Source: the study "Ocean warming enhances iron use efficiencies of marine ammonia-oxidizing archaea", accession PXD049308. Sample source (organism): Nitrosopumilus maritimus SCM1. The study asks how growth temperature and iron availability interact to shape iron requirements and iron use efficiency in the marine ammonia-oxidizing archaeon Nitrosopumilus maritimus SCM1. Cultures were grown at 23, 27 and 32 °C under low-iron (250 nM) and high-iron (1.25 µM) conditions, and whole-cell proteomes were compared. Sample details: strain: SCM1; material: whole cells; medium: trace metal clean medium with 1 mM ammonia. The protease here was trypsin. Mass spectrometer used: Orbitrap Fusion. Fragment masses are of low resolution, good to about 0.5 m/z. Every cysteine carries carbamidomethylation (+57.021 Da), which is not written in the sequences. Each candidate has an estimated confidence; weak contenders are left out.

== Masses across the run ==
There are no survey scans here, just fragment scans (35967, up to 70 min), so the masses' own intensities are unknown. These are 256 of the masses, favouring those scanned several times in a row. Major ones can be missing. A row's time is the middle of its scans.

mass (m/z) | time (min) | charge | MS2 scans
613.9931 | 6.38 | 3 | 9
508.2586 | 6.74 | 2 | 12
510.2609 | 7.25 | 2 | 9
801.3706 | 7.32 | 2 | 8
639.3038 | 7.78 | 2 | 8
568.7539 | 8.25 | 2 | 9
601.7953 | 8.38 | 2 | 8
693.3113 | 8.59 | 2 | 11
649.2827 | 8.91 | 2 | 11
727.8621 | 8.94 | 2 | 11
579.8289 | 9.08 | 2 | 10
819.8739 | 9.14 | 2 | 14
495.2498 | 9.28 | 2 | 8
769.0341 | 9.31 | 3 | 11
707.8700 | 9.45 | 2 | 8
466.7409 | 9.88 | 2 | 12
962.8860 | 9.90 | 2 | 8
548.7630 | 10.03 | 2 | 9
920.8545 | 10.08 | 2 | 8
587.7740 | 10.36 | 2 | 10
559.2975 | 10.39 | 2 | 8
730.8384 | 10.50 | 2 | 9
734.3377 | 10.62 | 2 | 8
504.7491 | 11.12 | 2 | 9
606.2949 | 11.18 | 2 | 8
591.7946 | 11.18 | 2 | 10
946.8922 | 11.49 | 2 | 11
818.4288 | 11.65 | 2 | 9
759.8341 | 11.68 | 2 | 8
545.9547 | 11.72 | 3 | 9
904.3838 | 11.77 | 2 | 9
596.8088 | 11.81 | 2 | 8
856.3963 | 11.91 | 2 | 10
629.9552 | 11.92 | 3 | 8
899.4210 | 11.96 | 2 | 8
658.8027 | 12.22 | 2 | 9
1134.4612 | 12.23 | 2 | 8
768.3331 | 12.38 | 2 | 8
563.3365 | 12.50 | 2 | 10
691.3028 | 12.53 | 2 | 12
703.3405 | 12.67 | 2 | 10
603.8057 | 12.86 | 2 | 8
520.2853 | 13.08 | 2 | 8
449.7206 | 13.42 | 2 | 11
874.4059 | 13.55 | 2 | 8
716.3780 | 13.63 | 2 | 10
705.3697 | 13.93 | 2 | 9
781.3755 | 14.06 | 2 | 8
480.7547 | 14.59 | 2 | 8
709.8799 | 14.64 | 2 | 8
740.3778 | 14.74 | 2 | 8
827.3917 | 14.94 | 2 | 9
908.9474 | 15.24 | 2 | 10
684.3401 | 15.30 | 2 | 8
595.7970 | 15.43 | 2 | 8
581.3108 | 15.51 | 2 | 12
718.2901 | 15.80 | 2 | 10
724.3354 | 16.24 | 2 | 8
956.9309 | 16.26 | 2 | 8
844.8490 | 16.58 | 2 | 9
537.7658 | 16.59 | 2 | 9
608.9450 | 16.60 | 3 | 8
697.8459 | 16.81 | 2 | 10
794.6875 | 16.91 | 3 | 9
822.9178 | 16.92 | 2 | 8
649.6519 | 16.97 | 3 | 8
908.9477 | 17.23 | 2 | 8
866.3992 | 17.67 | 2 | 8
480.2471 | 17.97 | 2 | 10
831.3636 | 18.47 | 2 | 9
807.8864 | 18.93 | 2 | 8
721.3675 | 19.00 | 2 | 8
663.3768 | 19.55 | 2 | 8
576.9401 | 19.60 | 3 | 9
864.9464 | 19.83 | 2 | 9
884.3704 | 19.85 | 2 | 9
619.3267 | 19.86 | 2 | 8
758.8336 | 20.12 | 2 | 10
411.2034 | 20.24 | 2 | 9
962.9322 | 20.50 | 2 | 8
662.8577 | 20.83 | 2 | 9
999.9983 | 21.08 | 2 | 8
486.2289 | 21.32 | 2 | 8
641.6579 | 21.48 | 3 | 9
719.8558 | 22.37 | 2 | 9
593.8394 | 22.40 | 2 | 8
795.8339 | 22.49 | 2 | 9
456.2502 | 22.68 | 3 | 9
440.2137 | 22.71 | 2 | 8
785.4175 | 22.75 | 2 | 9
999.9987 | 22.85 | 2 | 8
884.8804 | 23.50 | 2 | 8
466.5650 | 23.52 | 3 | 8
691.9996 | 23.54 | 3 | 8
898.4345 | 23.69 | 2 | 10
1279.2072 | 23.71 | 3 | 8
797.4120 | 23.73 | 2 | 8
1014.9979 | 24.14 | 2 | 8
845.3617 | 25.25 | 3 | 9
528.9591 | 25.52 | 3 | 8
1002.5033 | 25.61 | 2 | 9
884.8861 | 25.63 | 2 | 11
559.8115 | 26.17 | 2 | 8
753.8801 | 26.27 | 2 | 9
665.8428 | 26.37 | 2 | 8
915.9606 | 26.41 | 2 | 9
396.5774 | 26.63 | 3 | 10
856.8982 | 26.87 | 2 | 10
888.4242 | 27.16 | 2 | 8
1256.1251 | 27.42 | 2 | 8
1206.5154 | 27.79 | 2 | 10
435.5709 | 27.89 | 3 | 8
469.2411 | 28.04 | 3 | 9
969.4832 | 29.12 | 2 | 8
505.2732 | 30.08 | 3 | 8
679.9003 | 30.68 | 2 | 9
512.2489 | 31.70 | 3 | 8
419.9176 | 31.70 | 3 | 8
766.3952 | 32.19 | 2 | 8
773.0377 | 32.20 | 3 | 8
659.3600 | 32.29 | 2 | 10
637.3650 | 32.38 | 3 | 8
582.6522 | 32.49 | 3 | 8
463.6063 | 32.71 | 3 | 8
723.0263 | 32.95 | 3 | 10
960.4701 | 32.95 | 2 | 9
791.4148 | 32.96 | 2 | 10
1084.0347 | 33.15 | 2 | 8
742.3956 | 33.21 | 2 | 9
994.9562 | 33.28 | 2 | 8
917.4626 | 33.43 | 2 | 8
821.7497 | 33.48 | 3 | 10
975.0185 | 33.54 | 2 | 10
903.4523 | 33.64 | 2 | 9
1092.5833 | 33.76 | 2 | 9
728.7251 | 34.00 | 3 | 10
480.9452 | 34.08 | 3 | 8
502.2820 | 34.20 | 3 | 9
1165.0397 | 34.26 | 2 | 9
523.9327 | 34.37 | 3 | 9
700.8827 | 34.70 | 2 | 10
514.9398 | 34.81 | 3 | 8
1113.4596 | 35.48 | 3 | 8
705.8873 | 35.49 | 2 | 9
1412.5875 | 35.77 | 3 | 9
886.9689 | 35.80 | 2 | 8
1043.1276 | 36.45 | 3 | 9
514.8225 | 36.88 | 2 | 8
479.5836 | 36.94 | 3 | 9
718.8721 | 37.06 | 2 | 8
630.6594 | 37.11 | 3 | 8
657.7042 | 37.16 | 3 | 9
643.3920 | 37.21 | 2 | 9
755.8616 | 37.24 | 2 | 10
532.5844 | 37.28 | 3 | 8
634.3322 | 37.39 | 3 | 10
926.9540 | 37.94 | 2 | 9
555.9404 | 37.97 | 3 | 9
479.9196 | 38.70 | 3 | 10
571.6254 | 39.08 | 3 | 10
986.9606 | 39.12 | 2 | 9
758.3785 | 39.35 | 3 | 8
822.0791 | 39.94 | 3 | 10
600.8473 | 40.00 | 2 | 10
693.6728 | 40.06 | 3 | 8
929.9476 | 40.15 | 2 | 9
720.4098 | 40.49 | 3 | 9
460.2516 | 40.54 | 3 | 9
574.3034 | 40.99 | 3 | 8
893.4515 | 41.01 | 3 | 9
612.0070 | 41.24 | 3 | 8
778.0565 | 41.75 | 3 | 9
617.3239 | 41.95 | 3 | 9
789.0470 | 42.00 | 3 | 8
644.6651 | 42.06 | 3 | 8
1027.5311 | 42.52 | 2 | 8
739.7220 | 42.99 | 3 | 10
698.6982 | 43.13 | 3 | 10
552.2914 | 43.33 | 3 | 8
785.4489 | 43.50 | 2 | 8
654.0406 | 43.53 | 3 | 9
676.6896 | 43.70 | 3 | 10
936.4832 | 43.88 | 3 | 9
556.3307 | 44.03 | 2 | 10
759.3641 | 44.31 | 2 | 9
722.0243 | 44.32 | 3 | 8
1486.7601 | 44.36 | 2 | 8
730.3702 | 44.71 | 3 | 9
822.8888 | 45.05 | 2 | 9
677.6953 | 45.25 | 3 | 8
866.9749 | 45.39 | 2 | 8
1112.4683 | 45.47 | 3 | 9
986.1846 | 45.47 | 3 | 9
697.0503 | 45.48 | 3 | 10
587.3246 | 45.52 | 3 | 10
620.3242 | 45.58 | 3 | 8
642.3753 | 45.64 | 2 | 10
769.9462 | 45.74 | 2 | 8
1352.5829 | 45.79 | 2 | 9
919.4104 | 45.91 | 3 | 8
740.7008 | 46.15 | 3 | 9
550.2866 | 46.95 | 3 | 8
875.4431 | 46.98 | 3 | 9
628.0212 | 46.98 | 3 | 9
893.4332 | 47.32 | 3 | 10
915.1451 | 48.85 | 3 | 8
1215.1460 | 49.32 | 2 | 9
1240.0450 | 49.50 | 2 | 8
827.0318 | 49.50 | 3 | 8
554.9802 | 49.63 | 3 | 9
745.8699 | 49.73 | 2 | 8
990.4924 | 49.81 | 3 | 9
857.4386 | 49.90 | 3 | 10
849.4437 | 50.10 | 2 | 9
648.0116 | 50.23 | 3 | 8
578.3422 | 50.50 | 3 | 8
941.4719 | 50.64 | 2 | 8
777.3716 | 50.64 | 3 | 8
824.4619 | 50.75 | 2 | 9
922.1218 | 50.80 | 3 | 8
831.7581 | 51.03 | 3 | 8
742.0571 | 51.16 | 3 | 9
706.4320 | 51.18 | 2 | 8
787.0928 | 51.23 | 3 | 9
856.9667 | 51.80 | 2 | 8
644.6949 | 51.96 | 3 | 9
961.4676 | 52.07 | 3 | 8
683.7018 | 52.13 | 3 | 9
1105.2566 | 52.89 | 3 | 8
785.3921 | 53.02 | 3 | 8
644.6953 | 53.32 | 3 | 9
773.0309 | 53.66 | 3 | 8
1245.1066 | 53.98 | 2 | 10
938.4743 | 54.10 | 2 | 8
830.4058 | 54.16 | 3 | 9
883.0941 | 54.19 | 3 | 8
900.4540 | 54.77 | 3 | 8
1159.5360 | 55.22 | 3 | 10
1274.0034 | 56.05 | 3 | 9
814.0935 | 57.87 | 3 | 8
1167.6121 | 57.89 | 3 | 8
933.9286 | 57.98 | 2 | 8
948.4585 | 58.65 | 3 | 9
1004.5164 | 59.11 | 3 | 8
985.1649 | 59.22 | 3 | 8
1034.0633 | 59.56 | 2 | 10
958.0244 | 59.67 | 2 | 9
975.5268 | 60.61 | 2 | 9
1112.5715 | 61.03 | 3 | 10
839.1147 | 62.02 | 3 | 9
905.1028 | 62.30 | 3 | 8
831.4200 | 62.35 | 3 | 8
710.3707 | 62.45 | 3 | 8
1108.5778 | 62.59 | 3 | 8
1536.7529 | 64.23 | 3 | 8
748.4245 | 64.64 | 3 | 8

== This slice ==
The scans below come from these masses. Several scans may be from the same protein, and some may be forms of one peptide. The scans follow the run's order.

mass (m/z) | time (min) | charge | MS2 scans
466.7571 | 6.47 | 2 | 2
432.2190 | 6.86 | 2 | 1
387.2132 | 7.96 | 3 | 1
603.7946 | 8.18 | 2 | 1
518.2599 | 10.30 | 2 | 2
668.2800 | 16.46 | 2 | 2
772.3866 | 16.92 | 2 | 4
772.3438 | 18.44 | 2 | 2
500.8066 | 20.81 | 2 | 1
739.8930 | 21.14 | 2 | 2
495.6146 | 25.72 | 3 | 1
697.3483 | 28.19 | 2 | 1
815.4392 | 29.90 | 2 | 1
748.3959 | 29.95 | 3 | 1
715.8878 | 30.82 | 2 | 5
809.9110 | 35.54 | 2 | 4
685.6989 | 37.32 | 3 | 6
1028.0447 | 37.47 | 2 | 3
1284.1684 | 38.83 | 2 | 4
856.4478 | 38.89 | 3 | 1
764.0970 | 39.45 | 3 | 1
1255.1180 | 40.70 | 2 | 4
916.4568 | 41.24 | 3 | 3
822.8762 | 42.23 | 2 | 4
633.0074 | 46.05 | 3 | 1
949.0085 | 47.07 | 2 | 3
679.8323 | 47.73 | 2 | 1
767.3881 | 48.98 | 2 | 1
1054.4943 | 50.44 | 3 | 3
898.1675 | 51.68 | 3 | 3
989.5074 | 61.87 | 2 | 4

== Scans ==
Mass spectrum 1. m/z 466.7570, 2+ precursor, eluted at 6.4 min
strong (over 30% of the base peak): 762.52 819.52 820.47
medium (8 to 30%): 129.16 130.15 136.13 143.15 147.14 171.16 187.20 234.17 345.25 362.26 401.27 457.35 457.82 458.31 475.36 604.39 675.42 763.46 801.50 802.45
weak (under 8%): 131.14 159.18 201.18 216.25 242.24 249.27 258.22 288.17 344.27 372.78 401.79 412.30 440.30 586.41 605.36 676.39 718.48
Fragment annotation: y1 (147.14), y2 (234.17), y3 (362.26), y4 (475.36), y5 (604.39), y6 (675.42), y7 (762.52), y8 (819.52), b2 (171.16), b3 (258.22), y1-H2O (129.16), y2-H2O (216.25), y3-H2O (344.27), y3-NH3 (345.25), y4-H2O (457.35), y5-H2O (586.41), y7-H2O^2 (372.78), y8-H2O (801.50), y8-H2O^2 (401.27), b5-H2O (440.30), a2 (143.15), parent-H2O^2 (457.82), y5 isotope (605.36), y6 isotope (676.39), y7 isotope (763.46), y8 isotope (820.47)
Proposed peptides: {"IGSAELQSK": 0.99}
From: Adenine deaminase (ade, A9A5Z6)

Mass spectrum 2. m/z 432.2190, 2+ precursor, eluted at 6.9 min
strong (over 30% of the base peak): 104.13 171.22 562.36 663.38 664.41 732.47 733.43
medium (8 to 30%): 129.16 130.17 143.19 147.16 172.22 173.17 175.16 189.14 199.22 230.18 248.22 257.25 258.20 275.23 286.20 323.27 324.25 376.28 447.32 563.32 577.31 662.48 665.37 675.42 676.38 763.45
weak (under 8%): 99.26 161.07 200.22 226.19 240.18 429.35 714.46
Fragment annotation: y1 (147.16), y2 (275.23), y3 (376.28), y4 (447.32), y5 (562.36), y6 (675.42), y7 (732.47), b2 (189.14), y1-H2O (129.16), y2-H2O (257.25), y2-NH3 (258.20), y4-H2O (429.35), y7-H2O (714.46), b2-H2O (171.22), a2 (161.07), y5 isotope (563.32), y6 isotope (676.38), y7 isotope (733.43)
Proposed peptides: {"MGIDATQK": 0.99}
From: UbiD family decarboxylase (Nmar_0555, A9A238)

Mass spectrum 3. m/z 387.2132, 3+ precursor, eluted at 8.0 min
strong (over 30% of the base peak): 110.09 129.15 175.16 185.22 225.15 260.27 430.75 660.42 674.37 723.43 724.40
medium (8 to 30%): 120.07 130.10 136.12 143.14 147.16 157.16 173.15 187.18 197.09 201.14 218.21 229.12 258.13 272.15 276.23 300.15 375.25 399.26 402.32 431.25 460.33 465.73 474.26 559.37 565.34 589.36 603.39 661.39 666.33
Fragment annotation: y1 (175.16), y3 (402.32), y4 (565.34), y5 (666.33), y6 (723.43), y7^2 (430.75), y8^2 (474.26), b3 (300.15), y1-H2O (157.16), a2 (185.22), a3 or y2-NH3 (272.15), H immonium (110.09), Y immonium (136.12), y6 isotope (724.40)
Proposed peptides: {"VLSHGTYLNR": 0.99}
From: Adenine deaminase (ade, A9A5Z6)

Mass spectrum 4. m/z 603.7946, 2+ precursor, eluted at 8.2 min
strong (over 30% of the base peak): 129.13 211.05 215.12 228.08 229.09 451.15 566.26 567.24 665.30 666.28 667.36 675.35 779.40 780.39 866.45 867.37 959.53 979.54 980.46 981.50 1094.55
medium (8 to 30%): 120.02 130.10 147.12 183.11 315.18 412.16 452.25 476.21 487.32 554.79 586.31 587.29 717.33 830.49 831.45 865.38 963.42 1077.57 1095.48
Fragment annotation: y1 (147.12), y4 (451.15), y5 (566.26), y6 (665.30), y8 (865.38), y9 (979.54), b2 (228.08), y1-H2O (129.13), b2-NH3 (211.05), b4-NH3 (412.16)
Proposed peptides: {"INNSIVDSGCK": 0.99}
From: Adenine deaminase (ade, A9A5Z6)

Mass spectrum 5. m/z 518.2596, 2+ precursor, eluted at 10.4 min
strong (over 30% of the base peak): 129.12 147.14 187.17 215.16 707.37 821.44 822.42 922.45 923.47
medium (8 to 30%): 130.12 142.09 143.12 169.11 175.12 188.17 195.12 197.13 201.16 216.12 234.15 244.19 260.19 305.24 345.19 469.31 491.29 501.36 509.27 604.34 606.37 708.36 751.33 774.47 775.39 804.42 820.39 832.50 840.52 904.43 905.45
Fragment annotation: y1 (147.14), y2 (234.15), y3 (305.24), y4 (491.29), y5 (606.37), y6 (707.37), y7 (821.44), y8 (922.45), b2 (215.16), y1-H2O (129.12), y7-NH3 (804.42), y8-H2O (904.43), y8-NH3 (905.45), b2-H2O (197.13), a2 (187.17), parent-H2O^2 (509.27), y6 isotope (708.36), y7 isotope (822.42), y8 isotope (923.47)
Proposed peptides: {"LTNTDWASK": 0.99}
From: Glutamine--scyllo-inositol transaminase (Nmar_1748, A9A2W7)

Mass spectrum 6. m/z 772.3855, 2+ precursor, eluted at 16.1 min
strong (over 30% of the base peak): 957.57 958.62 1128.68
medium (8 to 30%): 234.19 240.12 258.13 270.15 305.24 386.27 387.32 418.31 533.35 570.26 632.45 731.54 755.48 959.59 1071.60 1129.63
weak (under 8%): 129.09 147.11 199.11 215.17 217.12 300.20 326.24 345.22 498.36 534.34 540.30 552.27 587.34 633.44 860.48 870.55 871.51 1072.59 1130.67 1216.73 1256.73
Fragment annotation: y1 (147.11), y2 (234.19), y3 (305.24), y4 (418.31), y5 (533.35), y6 (632.45), y7 (731.54), y8 (860.48), y9 (957.57), y10 (1071.60), y11 (1128.68), y12 (1256.73), b6 (587.34), y1-H2O (129.09), y2-NH3 (217.12), b3-H2O (270.15), b6-NH3 (570.26), y5 isotope (534.34), y6 isotope (633.44), y9 isotope (958.62), y10 isotope (1072.59), y11 isotope (1129.63)
Proposed peptides: {"ASEQGNPEVVDLASK": 0.99}
From: Glutamyl-tRNA reductase (hemA, A9A1Z3)

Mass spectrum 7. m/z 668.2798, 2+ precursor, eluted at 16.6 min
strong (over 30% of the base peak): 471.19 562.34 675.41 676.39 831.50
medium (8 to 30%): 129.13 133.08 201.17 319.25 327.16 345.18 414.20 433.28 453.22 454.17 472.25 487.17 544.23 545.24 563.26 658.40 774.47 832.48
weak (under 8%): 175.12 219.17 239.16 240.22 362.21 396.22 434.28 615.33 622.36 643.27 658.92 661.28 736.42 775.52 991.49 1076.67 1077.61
Fragment annotation: no ion series assigned
Proposed peptides: unknown

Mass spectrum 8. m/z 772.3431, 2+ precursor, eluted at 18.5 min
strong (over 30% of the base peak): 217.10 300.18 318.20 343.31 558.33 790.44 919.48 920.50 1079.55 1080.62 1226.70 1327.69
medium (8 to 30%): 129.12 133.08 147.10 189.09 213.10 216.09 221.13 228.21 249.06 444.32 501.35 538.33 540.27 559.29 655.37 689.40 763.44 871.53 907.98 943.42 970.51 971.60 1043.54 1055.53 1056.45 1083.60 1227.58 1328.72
Fragment annotation: y1 (147.10), y3 (343.31), y4 (444.32), y5 (501.35), y6 (558.33), y7 (689.40), y8 (790.44), y9 (919.48), y10 (1079.55), y11 (1226.70), y12 (1327.69), b2 (217.10), b3 (318.20), b9 (1043.54), y1-H2O (129.12), y2-H2O (228.21), y12-H2O^2 (655.37), b3-H2O (300.18), a2 (189.09), y10^2 or y6-H2O (540.27), parent-H2O^2 (763.44), y6 isotope (559.29), y9 isotope (920.50), y10 isotope (1080.62), y11 isotope (1227.58), y12 isotope (1328.72)
Proposed peptides: {"SETFCETMGGTPVK": 0.99}
From: Glutamyl-tRNA reductase (hemA, A9A1Z3)

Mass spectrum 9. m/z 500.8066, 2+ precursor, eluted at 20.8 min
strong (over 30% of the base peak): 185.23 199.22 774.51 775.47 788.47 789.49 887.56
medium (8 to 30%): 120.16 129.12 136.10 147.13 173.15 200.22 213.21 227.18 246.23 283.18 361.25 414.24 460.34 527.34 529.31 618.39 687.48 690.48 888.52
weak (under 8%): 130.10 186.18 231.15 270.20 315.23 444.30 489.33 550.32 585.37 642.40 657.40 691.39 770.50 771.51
Fragment annotation: y1 (147.13), y2 (246.23), y3 (361.25), y4 (460.34), y7 (687.48), y8 (774.51), y9 (887.56), y9^2 (444.30), b2 (227.18), y1-H2O (129.12), a2 (199.22), y8 isotope (775.47), y9 isotope (888.52)
Proposed peptides: {"ILSGGIVDVK": 0.99}
From: Adenine deaminase (ade, A9A5Z6)

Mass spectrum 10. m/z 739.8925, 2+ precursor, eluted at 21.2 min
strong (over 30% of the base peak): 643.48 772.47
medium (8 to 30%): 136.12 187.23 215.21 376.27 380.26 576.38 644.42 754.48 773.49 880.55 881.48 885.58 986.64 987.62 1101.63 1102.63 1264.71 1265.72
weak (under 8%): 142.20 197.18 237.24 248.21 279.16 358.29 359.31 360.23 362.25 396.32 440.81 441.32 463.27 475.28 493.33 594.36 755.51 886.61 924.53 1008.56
Fragment annotation: y2 (248.21), y3 (376.27), y6 (643.48), y7 (772.47), y8 (885.58), y9 (986.64), y10 (1101.63), y11 (1264.71), b2 (215.21), b4 (493.33), b5 (594.36), y3-H2O (358.29), y3-NH3 (359.31), y7-H2O (754.48), b2-H2O (197.18), b3-H2O (360.23), b4-H2O (475.28), b5-H2O (576.38), a2 (187.23), Y immonium (136.12), y6 isotope (644.42), y7 isotope (773.49), y8 isotope (886.61), y9 isotope (987.62), y10 isotope (1102.63), y11 isotope (1265.72)
Proposed peptides: {"LTYDTIEPGIQTK": 0.99}
From: Copper-binding protein (Nmar_1649, A9A1N0)

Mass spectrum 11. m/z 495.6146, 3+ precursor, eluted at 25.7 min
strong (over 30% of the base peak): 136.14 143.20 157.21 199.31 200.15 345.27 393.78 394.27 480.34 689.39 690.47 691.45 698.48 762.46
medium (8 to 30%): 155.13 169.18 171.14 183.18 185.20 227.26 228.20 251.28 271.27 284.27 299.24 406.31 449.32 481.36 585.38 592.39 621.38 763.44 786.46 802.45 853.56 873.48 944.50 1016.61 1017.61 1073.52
Fragment annotation: y2 (284.27), y4 (480.34), y6 (690.47), y7 (853.56), y8 (1016.61), b2 (171.14), b3 (228.20), b4 (299.24), b12-H2O^2 (592.39), a2 (143.20), a3 (200.15), a4 (271.27), Y immonium (136.14), y4 isotope (481.36), y6 isotope (691.45), y8 isotope (1017.61)
Proposed peptides: {"GIGAAVYYPIPVHK": 0.99}
From: Glutamine--scyllo-inositol transaminase (Nmar_1748, A9A2W7)

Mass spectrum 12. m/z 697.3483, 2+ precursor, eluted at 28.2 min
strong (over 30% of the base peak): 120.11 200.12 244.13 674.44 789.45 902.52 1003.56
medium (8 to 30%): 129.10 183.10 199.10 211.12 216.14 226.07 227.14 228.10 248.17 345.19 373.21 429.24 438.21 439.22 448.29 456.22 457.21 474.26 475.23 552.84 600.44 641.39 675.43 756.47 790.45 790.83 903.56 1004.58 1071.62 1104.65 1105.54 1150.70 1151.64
Fragment annotation: y2 (248.17), y4 (448.29), y6 (674.44), y7 (789.45), y8 (902.52), y9 (1003.56), y10 (1150.70), b2 (244.13), y1-H2O (129.10), b2-H2O (226.07), b3-H2O (373.21), b4-H2O (474.26), a2 (216.14), F immonium (120.11), y6 isotope (675.43), y7 isotope (790.45), y8 isotope (903.56), y9 isotope (1004.58), y10 isotope (1151.64)
Proposed peptides: {"ENFTIDPESITK": 0.99}
From: Glutamine--scyllo-inositol transaminase (Nmar_1748, A9A2W7)

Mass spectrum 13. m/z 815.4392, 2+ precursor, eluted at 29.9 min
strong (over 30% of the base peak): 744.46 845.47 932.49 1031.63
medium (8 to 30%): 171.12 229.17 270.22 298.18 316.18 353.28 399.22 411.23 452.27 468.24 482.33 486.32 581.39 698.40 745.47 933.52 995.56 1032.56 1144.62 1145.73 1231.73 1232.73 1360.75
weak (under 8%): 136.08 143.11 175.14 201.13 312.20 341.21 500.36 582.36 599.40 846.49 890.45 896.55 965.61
Fragment annotation: y1 (175.14), y6 (744.46), y7 (845.47), y8 (932.49), y9 (1031.63), y10 (1144.62), y11 (1231.73), y12 (1360.75), b2 (171.12), b3 (270.22), b4 (399.22), b5 (486.32), b6 (599.40), b7 (698.40), b5-H2O (468.24), b6-H2O (581.39), b10-H2O (965.61), a2 (143.11), y6 isotope (745.47), y7 isotope (846.49), y8 isotope (933.52), y9 isotope (1032.56), y10 isotope (1145.73), y11 isotope (1232.73)
Proposed peptides: {"AVVESIVSTPMNNIR": 0.99}
From: Glutamyl-tRNA reductase (hemA, A9A1Z3)

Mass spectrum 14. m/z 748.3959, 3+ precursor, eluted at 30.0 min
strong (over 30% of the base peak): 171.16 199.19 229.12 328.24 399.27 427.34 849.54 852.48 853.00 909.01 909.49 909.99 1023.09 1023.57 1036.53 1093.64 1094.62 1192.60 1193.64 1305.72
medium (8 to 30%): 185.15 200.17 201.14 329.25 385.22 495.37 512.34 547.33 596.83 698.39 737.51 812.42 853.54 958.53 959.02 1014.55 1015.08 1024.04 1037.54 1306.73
Fragment annotation: y7 (812.42), y9 (1036.53), y11 (1192.60), y11^2 (596.83), y12 (1305.72), y16^2 (852.48), y17^2 (909.01), y18^2 (958.53), y19^2 (1023.09), b2 (199.19), b3 (328.24), b4 (427.34), a2 (171.16), a4 (399.27), a5 (512.34), y9 isotope (1037.54), y11 isotope (1193.64), y12 isotope (1306.73)
Proposed peptides: {"VVEVIGNNLIGVSHDSTSFQK": 0.90}
From: Uncharacterized protein (Nmar_1067, A9A4I5)

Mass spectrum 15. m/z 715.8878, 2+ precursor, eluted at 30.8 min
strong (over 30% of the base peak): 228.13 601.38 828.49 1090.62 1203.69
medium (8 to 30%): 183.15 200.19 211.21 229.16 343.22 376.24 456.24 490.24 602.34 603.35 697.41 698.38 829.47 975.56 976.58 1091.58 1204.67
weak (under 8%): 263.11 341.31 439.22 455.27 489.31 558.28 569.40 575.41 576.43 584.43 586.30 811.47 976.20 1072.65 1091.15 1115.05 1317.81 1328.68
Fragment annotation: y3 (376.24), y5 (601.38), y7 (828.49), y8 (975.56), y9 (1090.62), y10 (1203.69), y11 (1317.81), b2 (228.13), b3 (341.31), b4 (456.24), b5 (603.35), y5-NH3 (584.43), y6-H2O (697.41), y7-NH3 (811.47), y9-H2O (1072.65), b2-NH3 (211.21), b4-NH3 (439.22), b5-NH3 (586.30), a2 (200.19), a5 (575.41), b6-H2O or y6-NH3 (698.38), y5 isotope (602.34), y7 isotope (829.47), y10 isotope (1204.67)
Proposed peptides: {"INIDFINPQTQK": 0.99}
From: Copper-binding protein (Nmar_1649, A9A1N0)

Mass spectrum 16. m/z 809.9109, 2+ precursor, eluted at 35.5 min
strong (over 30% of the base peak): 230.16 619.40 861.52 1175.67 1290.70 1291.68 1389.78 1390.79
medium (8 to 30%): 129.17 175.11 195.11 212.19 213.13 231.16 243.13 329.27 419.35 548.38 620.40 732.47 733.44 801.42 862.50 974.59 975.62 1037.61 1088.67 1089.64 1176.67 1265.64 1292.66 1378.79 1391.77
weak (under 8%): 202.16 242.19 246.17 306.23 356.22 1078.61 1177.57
Fragment annotation: y1 (175.11), y2 (306.23), y3 (419.35), y4 (548.38), y5 (619.40), y6 (732.47), y7 (861.52), y8 (974.59), y9 (1088.67), y10 (1175.67), y11 (1290.70), y12 (1389.78), b2 (230.16), b3 (329.27), b2-H2O (212.19), a2 (202.16), y5 isotope (620.40), y6 isotope (733.44), y7 isotope (862.50), y8 isotope (975.62), y9 isotope (1089.64), y10 isotope (1176.67), y11 isotope (1291.68), y12 isotope (1390.79)
Proposed peptides: {"TQVDSNLEIAEIMR": 0.99}
From: UbiD family decarboxylase (Nmar_0555, A9A238)

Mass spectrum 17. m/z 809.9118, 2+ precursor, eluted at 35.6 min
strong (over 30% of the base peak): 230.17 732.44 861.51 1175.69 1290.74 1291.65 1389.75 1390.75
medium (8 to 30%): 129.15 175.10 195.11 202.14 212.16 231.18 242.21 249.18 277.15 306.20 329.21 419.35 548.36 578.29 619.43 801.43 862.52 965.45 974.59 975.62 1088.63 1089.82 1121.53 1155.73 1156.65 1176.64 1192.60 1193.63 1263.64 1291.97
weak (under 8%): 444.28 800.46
Same precursor as scan 16 and at about the same time. Recurring here: that scan's y5, y6, y7, y8, y9, y10, y11 and y12.
Fragment annotation: y1 (175.10), y2 (306.20), y3 (419.35), y4 (548.36), y5 (619.43), y6 (732.44), y7 (861.51), y8 (974.59), y9 (1088.63), y10 (1175.69), y11 (1290.74), y12 (1389.75), b2 (230.17), b3 (329.21), b4 (444.28), b2-H2O (212.16), a2 (202.14), parent-H2O^2 (800.46), y7 isotope (862.52), y8 isotope (975.62), y9 isotope (1089.82), y10 isotope (1176.64), y11 isotope (1291.65), y12 isotope (1390.75)
Proposed peptides: {"TQVDSNLEIAEIMR": 0.99}
From: UbiD family decarboxylase (Nmar_0555, A9A238)

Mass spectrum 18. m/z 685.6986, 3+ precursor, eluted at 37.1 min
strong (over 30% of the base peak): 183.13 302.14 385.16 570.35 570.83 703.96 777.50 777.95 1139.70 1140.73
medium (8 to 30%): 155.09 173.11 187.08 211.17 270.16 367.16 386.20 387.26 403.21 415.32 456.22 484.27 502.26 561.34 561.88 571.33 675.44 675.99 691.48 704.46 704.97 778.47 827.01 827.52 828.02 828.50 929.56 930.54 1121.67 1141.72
Fragment annotation: y7 (691.48), y8 (828.50), y9 (929.56), y11 (1139.70), y11^2 (570.35), y13^2 (675.44), y14^2 (703.96), y15^2 (777.50), y16^2 (827.01), b2 (173.11), b3 (302.14), b4 (403.21), b5 (502.26), y11-H2O (1121.67), y11-H2O^2 (561.34), b2-H2O (155.09), b4-H2O (385.16), b5-H2O (484.27), b4-H2O isotope (386.20), y11 isotope (1140.73)
Proposed peptides: {"DGETVFGPIPLTHTSLGSVK": 0.99}
From: Copper-binding protein (Nmar_1649, A9A1N0)

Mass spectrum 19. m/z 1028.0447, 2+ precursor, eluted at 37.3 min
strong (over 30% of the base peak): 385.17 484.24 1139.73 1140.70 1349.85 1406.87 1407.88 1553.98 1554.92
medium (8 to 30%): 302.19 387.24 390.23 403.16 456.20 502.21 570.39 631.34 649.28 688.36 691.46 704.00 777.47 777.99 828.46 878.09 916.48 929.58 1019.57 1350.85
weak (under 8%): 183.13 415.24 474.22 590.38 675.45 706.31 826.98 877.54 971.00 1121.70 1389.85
The same neutral mass as scan 18, in a different charge state and at about the same time. Recurring here: that scan's y7, y8, y9, y11, y11^2, y13^2, y14^2 and y16^2.
Fragment annotation: y4 (390.23), y6 (590.38), y7 (691.46), y8 (828.46), y9 (929.58), y11 (1139.73), y11^2 (570.39), y13 (1349.85), y13^2 (675.45), y14 (1406.87), y14^2 (704.00), y15 (1553.98), y16^2 (826.98), y17^2 (877.54), y19^2 (971.00), b3 (302.19), b4 (403.16), b5 (502.21), b6 (649.28), b7 (706.31), b9 (916.48), y11-H2O (1121.70), y14-NH3 (1389.85), b4-H2O (385.17), b5-H2O (484.24), b6-H2O (631.34), b7-H2O (688.36), a5 (474.22), y11 isotope (1140.70), y13 isotope (1350.85), y14 isotope (1407.88), y15 isotope (1554.92)
Proposed peptides: {"DGETVFGPIPLTHTSLGSVK": 0.99}
From: Copper-binding protein (Nmar_1649, A9A1N0)

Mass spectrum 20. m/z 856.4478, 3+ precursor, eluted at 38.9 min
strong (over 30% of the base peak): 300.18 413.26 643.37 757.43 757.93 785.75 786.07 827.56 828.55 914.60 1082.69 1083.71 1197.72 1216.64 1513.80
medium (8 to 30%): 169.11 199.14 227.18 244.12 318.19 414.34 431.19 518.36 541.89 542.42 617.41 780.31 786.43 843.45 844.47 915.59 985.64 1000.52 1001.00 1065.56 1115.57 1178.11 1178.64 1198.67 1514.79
Fragment annotation: y5 (518.36), y6 (617.41), y8 (827.56), y9 (914.60), y10 (985.64), y11 (1082.69), y11^2 (541.89), y12 (1197.72), b3 (318.19), b4 (431.19), b8 (843.45), y11-NH3 (1065.56), b2-H2O (199.14), b3-H2O (300.18), b4-H2O (413.26), y8 isotope (828.55), b8 isotope (844.47), y9 isotope (915.59), y11 isotope (1083.71), y12 isotope (1198.67)
Proposed peptides: {"DTTIINNAPTDTLDPASPLVNLGSK": 0.90}
From: UbiD family decarboxylase (Nmar_0555, A9A238)

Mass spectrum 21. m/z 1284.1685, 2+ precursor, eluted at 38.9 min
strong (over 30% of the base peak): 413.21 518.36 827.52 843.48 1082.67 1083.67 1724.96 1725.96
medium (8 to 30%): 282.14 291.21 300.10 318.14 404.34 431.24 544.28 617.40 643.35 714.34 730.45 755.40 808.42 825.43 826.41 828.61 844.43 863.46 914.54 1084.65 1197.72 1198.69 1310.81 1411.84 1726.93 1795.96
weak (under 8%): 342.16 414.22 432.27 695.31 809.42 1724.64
Same neutral mass as scan 20, in a different charge state and at about the same time. Recurring here: scan 20's b4, b8, y5, y6, y8, y9, y11 and y12.
Fragment annotation: y3 (291.21), y4 (404.34), y5 (518.36), y6 (617.40), y7 (730.45), y8 (827.52), y9 (914.54), y11 (1082.67), y12 (1197.72), y13 (1310.81), y14 (1411.84), y17 (1724.96), y18 (1795.96), b3 (318.14), b4 (431.24), b5 (544.28), b8 (843.48), b3-H2O (300.10), b4-H2O (413.21), b7-NH3 (755.40), b8-H2O (825.43), b8-NH3 (826.41), b4 isotope (432.27), y8 isotope (828.61), b8 isotope (844.43), y11 isotope (1083.67), y12 isotope (1198.69), y17 isotope (1725.96)
Proposed peptides: {"DTTIINNAPTDTLDPASPLVNLGSK": 0.99}
From: UbiD family decarboxylase (Nmar_0555, A9A238)

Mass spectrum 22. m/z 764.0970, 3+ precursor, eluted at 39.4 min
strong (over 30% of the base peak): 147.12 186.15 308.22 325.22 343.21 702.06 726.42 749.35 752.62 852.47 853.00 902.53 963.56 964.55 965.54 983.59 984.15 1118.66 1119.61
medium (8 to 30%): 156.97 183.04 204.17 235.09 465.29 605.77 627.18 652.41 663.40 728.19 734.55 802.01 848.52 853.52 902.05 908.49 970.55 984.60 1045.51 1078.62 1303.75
Fragment annotation: y1 (147.12), y2 (204.17), y8 (908.49), y10 (1118.66), y12 (1303.75), y12^2 (652.41), y13^2 (702.06), y15^2 (802.01), y16^2 (852.47), y17^2 (902.05), y18^2 (983.59), y20^3 (726.42), b3 (325.22), y2-H2O (186.15), b3-NH3 (308.22), b9-NH3 (970.55), y10 isotope (1119.61)
Proposed peptides: {"NPIYVTTVVGKPILEDAYIGK": 0.99}
From: UbiD family decarboxylase (Nmar_0555, A9A238)

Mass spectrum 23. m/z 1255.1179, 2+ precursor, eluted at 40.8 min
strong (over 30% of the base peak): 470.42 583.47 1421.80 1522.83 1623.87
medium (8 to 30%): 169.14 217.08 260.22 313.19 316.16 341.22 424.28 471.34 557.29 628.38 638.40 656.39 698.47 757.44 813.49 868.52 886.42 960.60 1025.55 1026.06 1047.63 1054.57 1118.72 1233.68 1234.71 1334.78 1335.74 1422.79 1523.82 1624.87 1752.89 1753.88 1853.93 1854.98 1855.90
Fragment annotation: y2 (260.22), y4 (470.42), y5 (583.47), y6 (698.47), y7 (813.49), y8 (960.60), y9 (1047.63), y10 (1118.72), y11 (1233.68), y12 (1334.78), y13 (1421.80), y14 (1522.83), y15 (1623.87), y16 (1752.89), y17 (1853.93), y19^2 (1025.55), b2 (217.08), b3 (316.16), b6 (557.29), b7 (656.39), b8 (757.44), b9 (886.42), b7-H2O (638.40), b9-H2O (868.52), a7 (628.38), y4 isotope (471.34), y11 isotope (1234.71), y12 isotope (1335.74), y13 isotope (1422.79), y14 isotope (1523.82), y15 isotope (1624.87), y16 isotope (1753.88), y17 isotope (1854.98)
Proposed peptides: {"SEVSGPVTETTSTDASFDDLPILK": 0.99}
From: UbiD family decarboxylase (Nmar_0555, A9A238)

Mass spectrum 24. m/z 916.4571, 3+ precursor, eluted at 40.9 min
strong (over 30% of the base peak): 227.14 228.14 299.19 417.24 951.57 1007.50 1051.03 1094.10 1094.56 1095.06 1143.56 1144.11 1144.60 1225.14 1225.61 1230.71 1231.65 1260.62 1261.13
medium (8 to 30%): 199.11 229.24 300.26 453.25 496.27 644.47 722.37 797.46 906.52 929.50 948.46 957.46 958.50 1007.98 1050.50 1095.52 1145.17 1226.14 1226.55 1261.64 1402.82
Fragment annotation: y3 (417.24), y5 (644.47), y7 (906.52), y10 (1230.71), y18^2 (1050.50), y19^2 (1094.10), y20^2 (1143.56), y21^2 (1225.14), y22^2 (1260.62), b2 (228.14), b3 (299.19), y10 isotope (1231.65)
Proposed peptides: {"LNAYVSSGVLSCHEPINFDQVLER": 0.90}
From: Adenine deaminase (ade, A9A5Z6)

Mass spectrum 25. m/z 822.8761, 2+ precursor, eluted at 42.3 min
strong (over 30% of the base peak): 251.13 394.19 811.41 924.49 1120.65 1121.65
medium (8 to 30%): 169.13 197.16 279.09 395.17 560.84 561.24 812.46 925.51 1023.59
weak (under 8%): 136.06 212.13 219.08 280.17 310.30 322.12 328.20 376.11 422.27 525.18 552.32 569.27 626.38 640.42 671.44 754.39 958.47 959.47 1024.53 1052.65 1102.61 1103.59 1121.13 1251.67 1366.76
Fragment annotation: y4 (422.27), y5 (569.27), y6 (640.42), y7 (754.39), y8 (811.41), y9 (924.49), y10 (1023.59), y11 (1120.65), y11^2 (560.84), y12 (1251.67), y12^2 (626.38), y13 (1366.76), b2 (279.09), b3 (394.19), b4 (525.18), y5-NH3 (552.32), y11-H2O (1102.61), y11-NH3 (1103.59), b3-H2O (376.11), a2 (251.13), Y immonium (136.06), b3 isotope (395.17), y8 isotope (812.46), y9 isotope (925.51), y10 isotope (1024.53)
Proposed peptides: {"DYDMPVLGNAFGSMK": 0.99}
From: UbiD family decarboxylase (Nmar_0555, A9A238)

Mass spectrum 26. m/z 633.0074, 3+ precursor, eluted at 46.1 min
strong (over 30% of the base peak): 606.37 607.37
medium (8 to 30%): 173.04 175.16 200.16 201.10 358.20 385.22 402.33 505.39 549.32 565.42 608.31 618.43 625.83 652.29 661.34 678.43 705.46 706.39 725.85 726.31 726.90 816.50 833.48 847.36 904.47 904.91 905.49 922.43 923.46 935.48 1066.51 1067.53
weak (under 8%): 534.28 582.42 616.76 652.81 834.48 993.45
Fragment annotation: y5 (505.39), y6 (618.43), y7 (705.46), y8 (833.48), b5 (565.42), b6 (678.43), b8 (922.43), b9 (993.45), b14^2 (725.85), y8-NH3 (816.50), b6-NH3 (661.34), y9 or b8-H2O (904.47), y7 isotope (706.39), y8 isotope (834.48), b8 isotope (923.46)
Proposed peptides: {"HNLSIIEDAAQSLGSTLK": 0.99}
From: Glutamine--scyllo-inositol transaminase (Nmar_1748, A9A2W7)

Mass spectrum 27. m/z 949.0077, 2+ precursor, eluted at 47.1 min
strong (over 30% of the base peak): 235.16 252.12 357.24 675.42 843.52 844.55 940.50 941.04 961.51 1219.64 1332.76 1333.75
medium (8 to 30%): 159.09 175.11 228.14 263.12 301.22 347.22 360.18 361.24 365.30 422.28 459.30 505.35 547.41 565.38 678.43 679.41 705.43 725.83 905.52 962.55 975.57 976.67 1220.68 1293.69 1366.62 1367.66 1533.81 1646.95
The same neutral mass as scan 26, in a different charge state. Recurring here: scan 26's b5, b6, y5 and y7.
Fragment annotation: y3 (361.24), y5 (505.35), y7 (705.43), y10 (975.57), y12 (1219.64), y13 (1332.76), b2 (252.12), b3 (365.30), b5 (565.38), b6 (678.43), b2-NH3 (235.16), b3-H2O (347.22), b5-H2O (547.41), b8-NH3 (905.52), y12 isotope (1220.68), y13 isotope (1333.75)
Proposed peptides: {"HNLSIIEDAAQSLGSTLK": 0.99}
From: Glutamine--scyllo-inositol transaminase (Nmar_1748, A9A2W7)

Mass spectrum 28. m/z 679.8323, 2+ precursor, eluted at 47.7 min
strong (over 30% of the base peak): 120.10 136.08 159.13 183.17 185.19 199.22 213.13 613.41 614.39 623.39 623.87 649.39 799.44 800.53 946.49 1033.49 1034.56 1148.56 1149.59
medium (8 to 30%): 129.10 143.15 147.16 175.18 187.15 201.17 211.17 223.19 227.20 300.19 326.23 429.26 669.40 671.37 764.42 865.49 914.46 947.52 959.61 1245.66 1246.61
Fragment annotation: y1 (175.18), y5 (613.41), y6 (799.44), y7 (946.49), y8 (1033.49), y9 (1148.56), y10 (1245.66), y10^2 (623.39), b2 (211.17), b3 (326.23), a2 (183.17), F immonium (120.10), Y immonium (136.08), W immonium (159.13), y5 isotope (614.39), y6 isotope (800.53), y7 isotope (947.52), y8 isotope (1034.56), y9 isotope (1149.59), y10 isotope (1246.61)
Proposed peptides: {"LPDSFWGYFAR": 0.99}
From: Uncharacterized protein (Nmar_1067, A9A4I5)

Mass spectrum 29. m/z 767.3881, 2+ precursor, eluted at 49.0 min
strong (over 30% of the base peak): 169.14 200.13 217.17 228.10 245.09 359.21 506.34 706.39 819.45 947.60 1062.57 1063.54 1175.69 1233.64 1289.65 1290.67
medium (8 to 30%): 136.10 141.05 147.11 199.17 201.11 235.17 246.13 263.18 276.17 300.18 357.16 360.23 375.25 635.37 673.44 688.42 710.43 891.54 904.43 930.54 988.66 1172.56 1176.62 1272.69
Fragment annotation: y1 (147.11), y2 (276.17), y3 (375.25), y4 (506.34), y5 (635.37), y6 (706.39), y7 (819.45), y8 (947.60), y9 (1062.57), y10 (1175.69), y11 (1289.65), b2 (245.09), b3 (359.21), y3-H2O (357.16), y6-H2O (688.42), y8-NH3 (930.54), y11-NH3 (1272.69), a2 (217.17), b3 isotope (360.23), y9 isotope (1063.54), y10 isotope (1176.62), y11 isotope (1290.67)
Proposed peptides: {"LMNLDQIAEMVEK": 0.99}
From: Glutamyl-tRNA reductase (hemA, A9A1Z3)

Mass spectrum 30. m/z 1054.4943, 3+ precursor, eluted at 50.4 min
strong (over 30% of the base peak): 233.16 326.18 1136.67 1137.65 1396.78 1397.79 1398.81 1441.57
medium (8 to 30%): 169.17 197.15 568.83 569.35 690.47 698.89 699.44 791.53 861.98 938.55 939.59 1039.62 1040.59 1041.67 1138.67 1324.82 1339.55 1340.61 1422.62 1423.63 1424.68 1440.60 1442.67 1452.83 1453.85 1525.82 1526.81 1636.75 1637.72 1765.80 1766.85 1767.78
Fragment annotation: y6 (690.47), y7 (791.53), y8 (938.55), y9 (1039.62), y10 (1136.67), y10^2 (568.83), y12 (1396.78), y12^2 (698.89), y13 (1525.82), b12 (1339.55), b13 (1440.60), b15 (1636.75), b16 (1765.80), b13-H2O (1422.62), b13-NH3 (1423.63), y8 isotope (939.59), y10 isotope (1137.65), y12 isotope (1397.79), b13-NH3 isotope (1424.68), y13 isotope (1526.81), b16 isotope (1766.85)
Proposed peptides: {"DEGPFGDHTGYYTPVEPYPTFTLTGIMR": 0.90}
From: UbiD family decarboxylase (Nmar_0555, A9A238)

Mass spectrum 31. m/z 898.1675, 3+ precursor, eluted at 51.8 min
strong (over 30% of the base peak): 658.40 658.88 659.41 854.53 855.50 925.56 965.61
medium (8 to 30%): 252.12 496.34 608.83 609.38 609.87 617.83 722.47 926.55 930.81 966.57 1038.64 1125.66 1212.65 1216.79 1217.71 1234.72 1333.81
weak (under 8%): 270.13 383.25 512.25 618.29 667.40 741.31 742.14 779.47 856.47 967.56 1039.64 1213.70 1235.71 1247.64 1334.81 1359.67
Fragment annotation: y6 (658.40), y8 (854.53), y9 (925.56), y10 (1038.64), y11 (1125.66), y12 (1212.65), y13 (1359.67), b4 (383.25), b5 (496.34), b6 (609.38), b7 (722.47), b8 (779.47), b10 (965.61), b13 (1234.72), b13^2 (617.83), b14 (1333.81), b14^2 (667.40), b15^2 (741.31), b13-H2O^2 (608.83), b14-H2O^2 (658.88), y8 isotope (855.50), y9 isotope (926.55), b10 isotope (966.57), y10 isotope (1039.64), y12 isotope (1213.70), b13 isotope (1235.71), b14 isotope (1334.81)
Proposed peptides: {"IPTAIIIGGEPATVFSSIAPVPEGLDK": 0.99}
From: UbiD family decarboxylase (Nmar_0555, A9A238)

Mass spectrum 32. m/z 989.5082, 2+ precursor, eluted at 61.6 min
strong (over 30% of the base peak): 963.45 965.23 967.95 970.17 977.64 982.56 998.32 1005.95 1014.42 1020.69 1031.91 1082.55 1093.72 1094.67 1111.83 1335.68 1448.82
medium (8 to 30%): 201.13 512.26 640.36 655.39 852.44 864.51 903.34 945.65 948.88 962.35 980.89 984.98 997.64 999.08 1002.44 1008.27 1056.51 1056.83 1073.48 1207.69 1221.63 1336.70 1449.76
Fragment annotation: y8 (864.51), y9 (963.45), y11 (1221.63), y12 (1335.68), y13 (1448.82), b2 (201.13), y9-H2O (945.65), b5-H2O (512.26), b9-H2O (997.64), y12 isotope (1336.70), y13 isotope (1449.76)
Proposed peptides: {"TVESIINEEVSVLEASMK": 0.90}
From: Glutamyl-tRNA reductase (hemA, A9A1Z3)

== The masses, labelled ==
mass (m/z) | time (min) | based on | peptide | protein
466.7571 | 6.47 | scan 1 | IGSAELQSK | ade
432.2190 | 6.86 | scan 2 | MGIDATQK | UbiD family decarboxylase (A9A238)
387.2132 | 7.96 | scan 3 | VLSHGTYLNR | ade
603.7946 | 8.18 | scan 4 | INNSIVDSGCK | ade
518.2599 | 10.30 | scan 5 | LTNTDWASK | Glutamine--scyllo-inositol transaminase (A9A2W7)
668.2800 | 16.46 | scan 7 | unknown | -
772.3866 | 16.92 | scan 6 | ASEQGNPEVVDLASK | hemA
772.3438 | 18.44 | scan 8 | SETFCETMGGTPVK | hemA
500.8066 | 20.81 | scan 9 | ILSGGIVDVK | ade
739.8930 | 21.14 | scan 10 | LTYDTIEPGIQTK | Copper-binding protein (A9A1N0)
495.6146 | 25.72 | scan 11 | GIGAAVYYPIPVHK | Glutamine--scyllo-inositol transaminase (A9A2W7)
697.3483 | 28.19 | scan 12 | ENFTIDPESITK | Glutamine--scyllo-inositol transaminase (A9A2W7)
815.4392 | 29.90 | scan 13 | AVVESIVSTPMNNIR | hemA
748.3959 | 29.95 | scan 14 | VVEVIGNNLIGVSHDSTSFQK | Uncharacterized protein (A9A4I5)
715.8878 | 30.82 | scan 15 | INIDFINPQTQK | Copper-binding protein (A9A1N0)
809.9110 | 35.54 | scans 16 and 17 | TQVDSNLEIAEIMR | UbiD family decarboxylase (A9A238)
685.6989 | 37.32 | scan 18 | DGETVFGPIPLTHTSLGSVK | Copper-binding protein (A9A1N0)
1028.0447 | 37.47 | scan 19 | DGETVFGPIPLTHTSLGSVK | Copper-binding protein (A9A1N0)
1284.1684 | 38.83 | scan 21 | DTTIINNAPTDTLDPASPLVNLGSK | UbiD family decarboxylase (A9A238)
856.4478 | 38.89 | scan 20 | DTTIINNAPTDTLDPASPLVNLGSK | UbiD family decarboxylase (A9A238)
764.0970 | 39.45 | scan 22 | NPIYVTTVVGKPILEDAYIGK | UbiD family decarboxylase (A9A238)
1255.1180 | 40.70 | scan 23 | SEVSGPVTETTSTDASFDDLPILK | UbiD family decarboxylase (A9A238)
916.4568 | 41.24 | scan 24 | LNAYVSSGVLSCHEPINFDQVLER | ade
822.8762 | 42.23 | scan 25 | DYDMPVLGNAFGSMK | UbiD family decarboxylase (A9A238)
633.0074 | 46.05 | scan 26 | HNLSIIEDAAQSLGSTLK | Glutamine--scyllo-inositol transaminase (A9A2W7)
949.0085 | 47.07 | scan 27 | HNLSIIEDAAQSLGSTLK | Glutamine--scyllo-inositol transaminase (A9A2W7)
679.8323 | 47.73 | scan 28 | LPDSFWGYFAR | Uncharacterized protein (A9A4I5)
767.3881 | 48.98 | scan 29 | LMNLDQIAEMVEK | hemA
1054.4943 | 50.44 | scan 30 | DEGPFGDHTGYYTPVEPYPTFTLTGIMR | UbiD family decarboxylase (A9A238)
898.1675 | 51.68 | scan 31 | IPTAIIIGGEPATVFSSIAPVPEGLDK | UbiD family decarboxylase (A9A238)
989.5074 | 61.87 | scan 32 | TVESIINEEVSVLEASMK | hemA

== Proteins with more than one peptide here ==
- Scans 1, 3, 4, 9 and 24: 5 peptides of Adenine deaminase (ade, A9A5Z6). These scans cover residues 202-225, 250-259, 402-410, 522-532 and 553-562 of its 571 residues.
- Scans 2, 16, 17, 20, 21, 22, 23, 25, 30 and 31: 8 peptides of UbiD family decarboxylase (Nmar_0555, A9A238). These scans cover residues 24-37, 54-68, 118-141, 205-231, 274-301, 304-324 and 415-447 of its 480 residues.
- Scans 5, 11, 12, 26 and 27: 4 peptides of Glutamine--scyllo-inositol transaminase (Nmar_1748, A9A2W7). These scans cover residues 123-134, 165-182, 317-330 and 340-348 of its 377 residues.
- Scans 6, 8, 13, 29 and 32: 5 peptides of Glutamyl-tRNA reductase (hemA, A9A1Z3). These scans cover residues 216-229, 293-305, 316-333, 380-394 and 396-410 of its 421 residues.
- Scans 10, 15, 18 and 19: 3 peptides of Copper-binding protein (Nmar_1649, A9A1N0). These scans cover residues 35-59 and 73-92 of its 275 residues.
- Scans 14 and 28: 2 peptides of Uncharacterized protein (Nmar_1067, A9A4I5). These scans cover residues 10-41 of its 81 residues.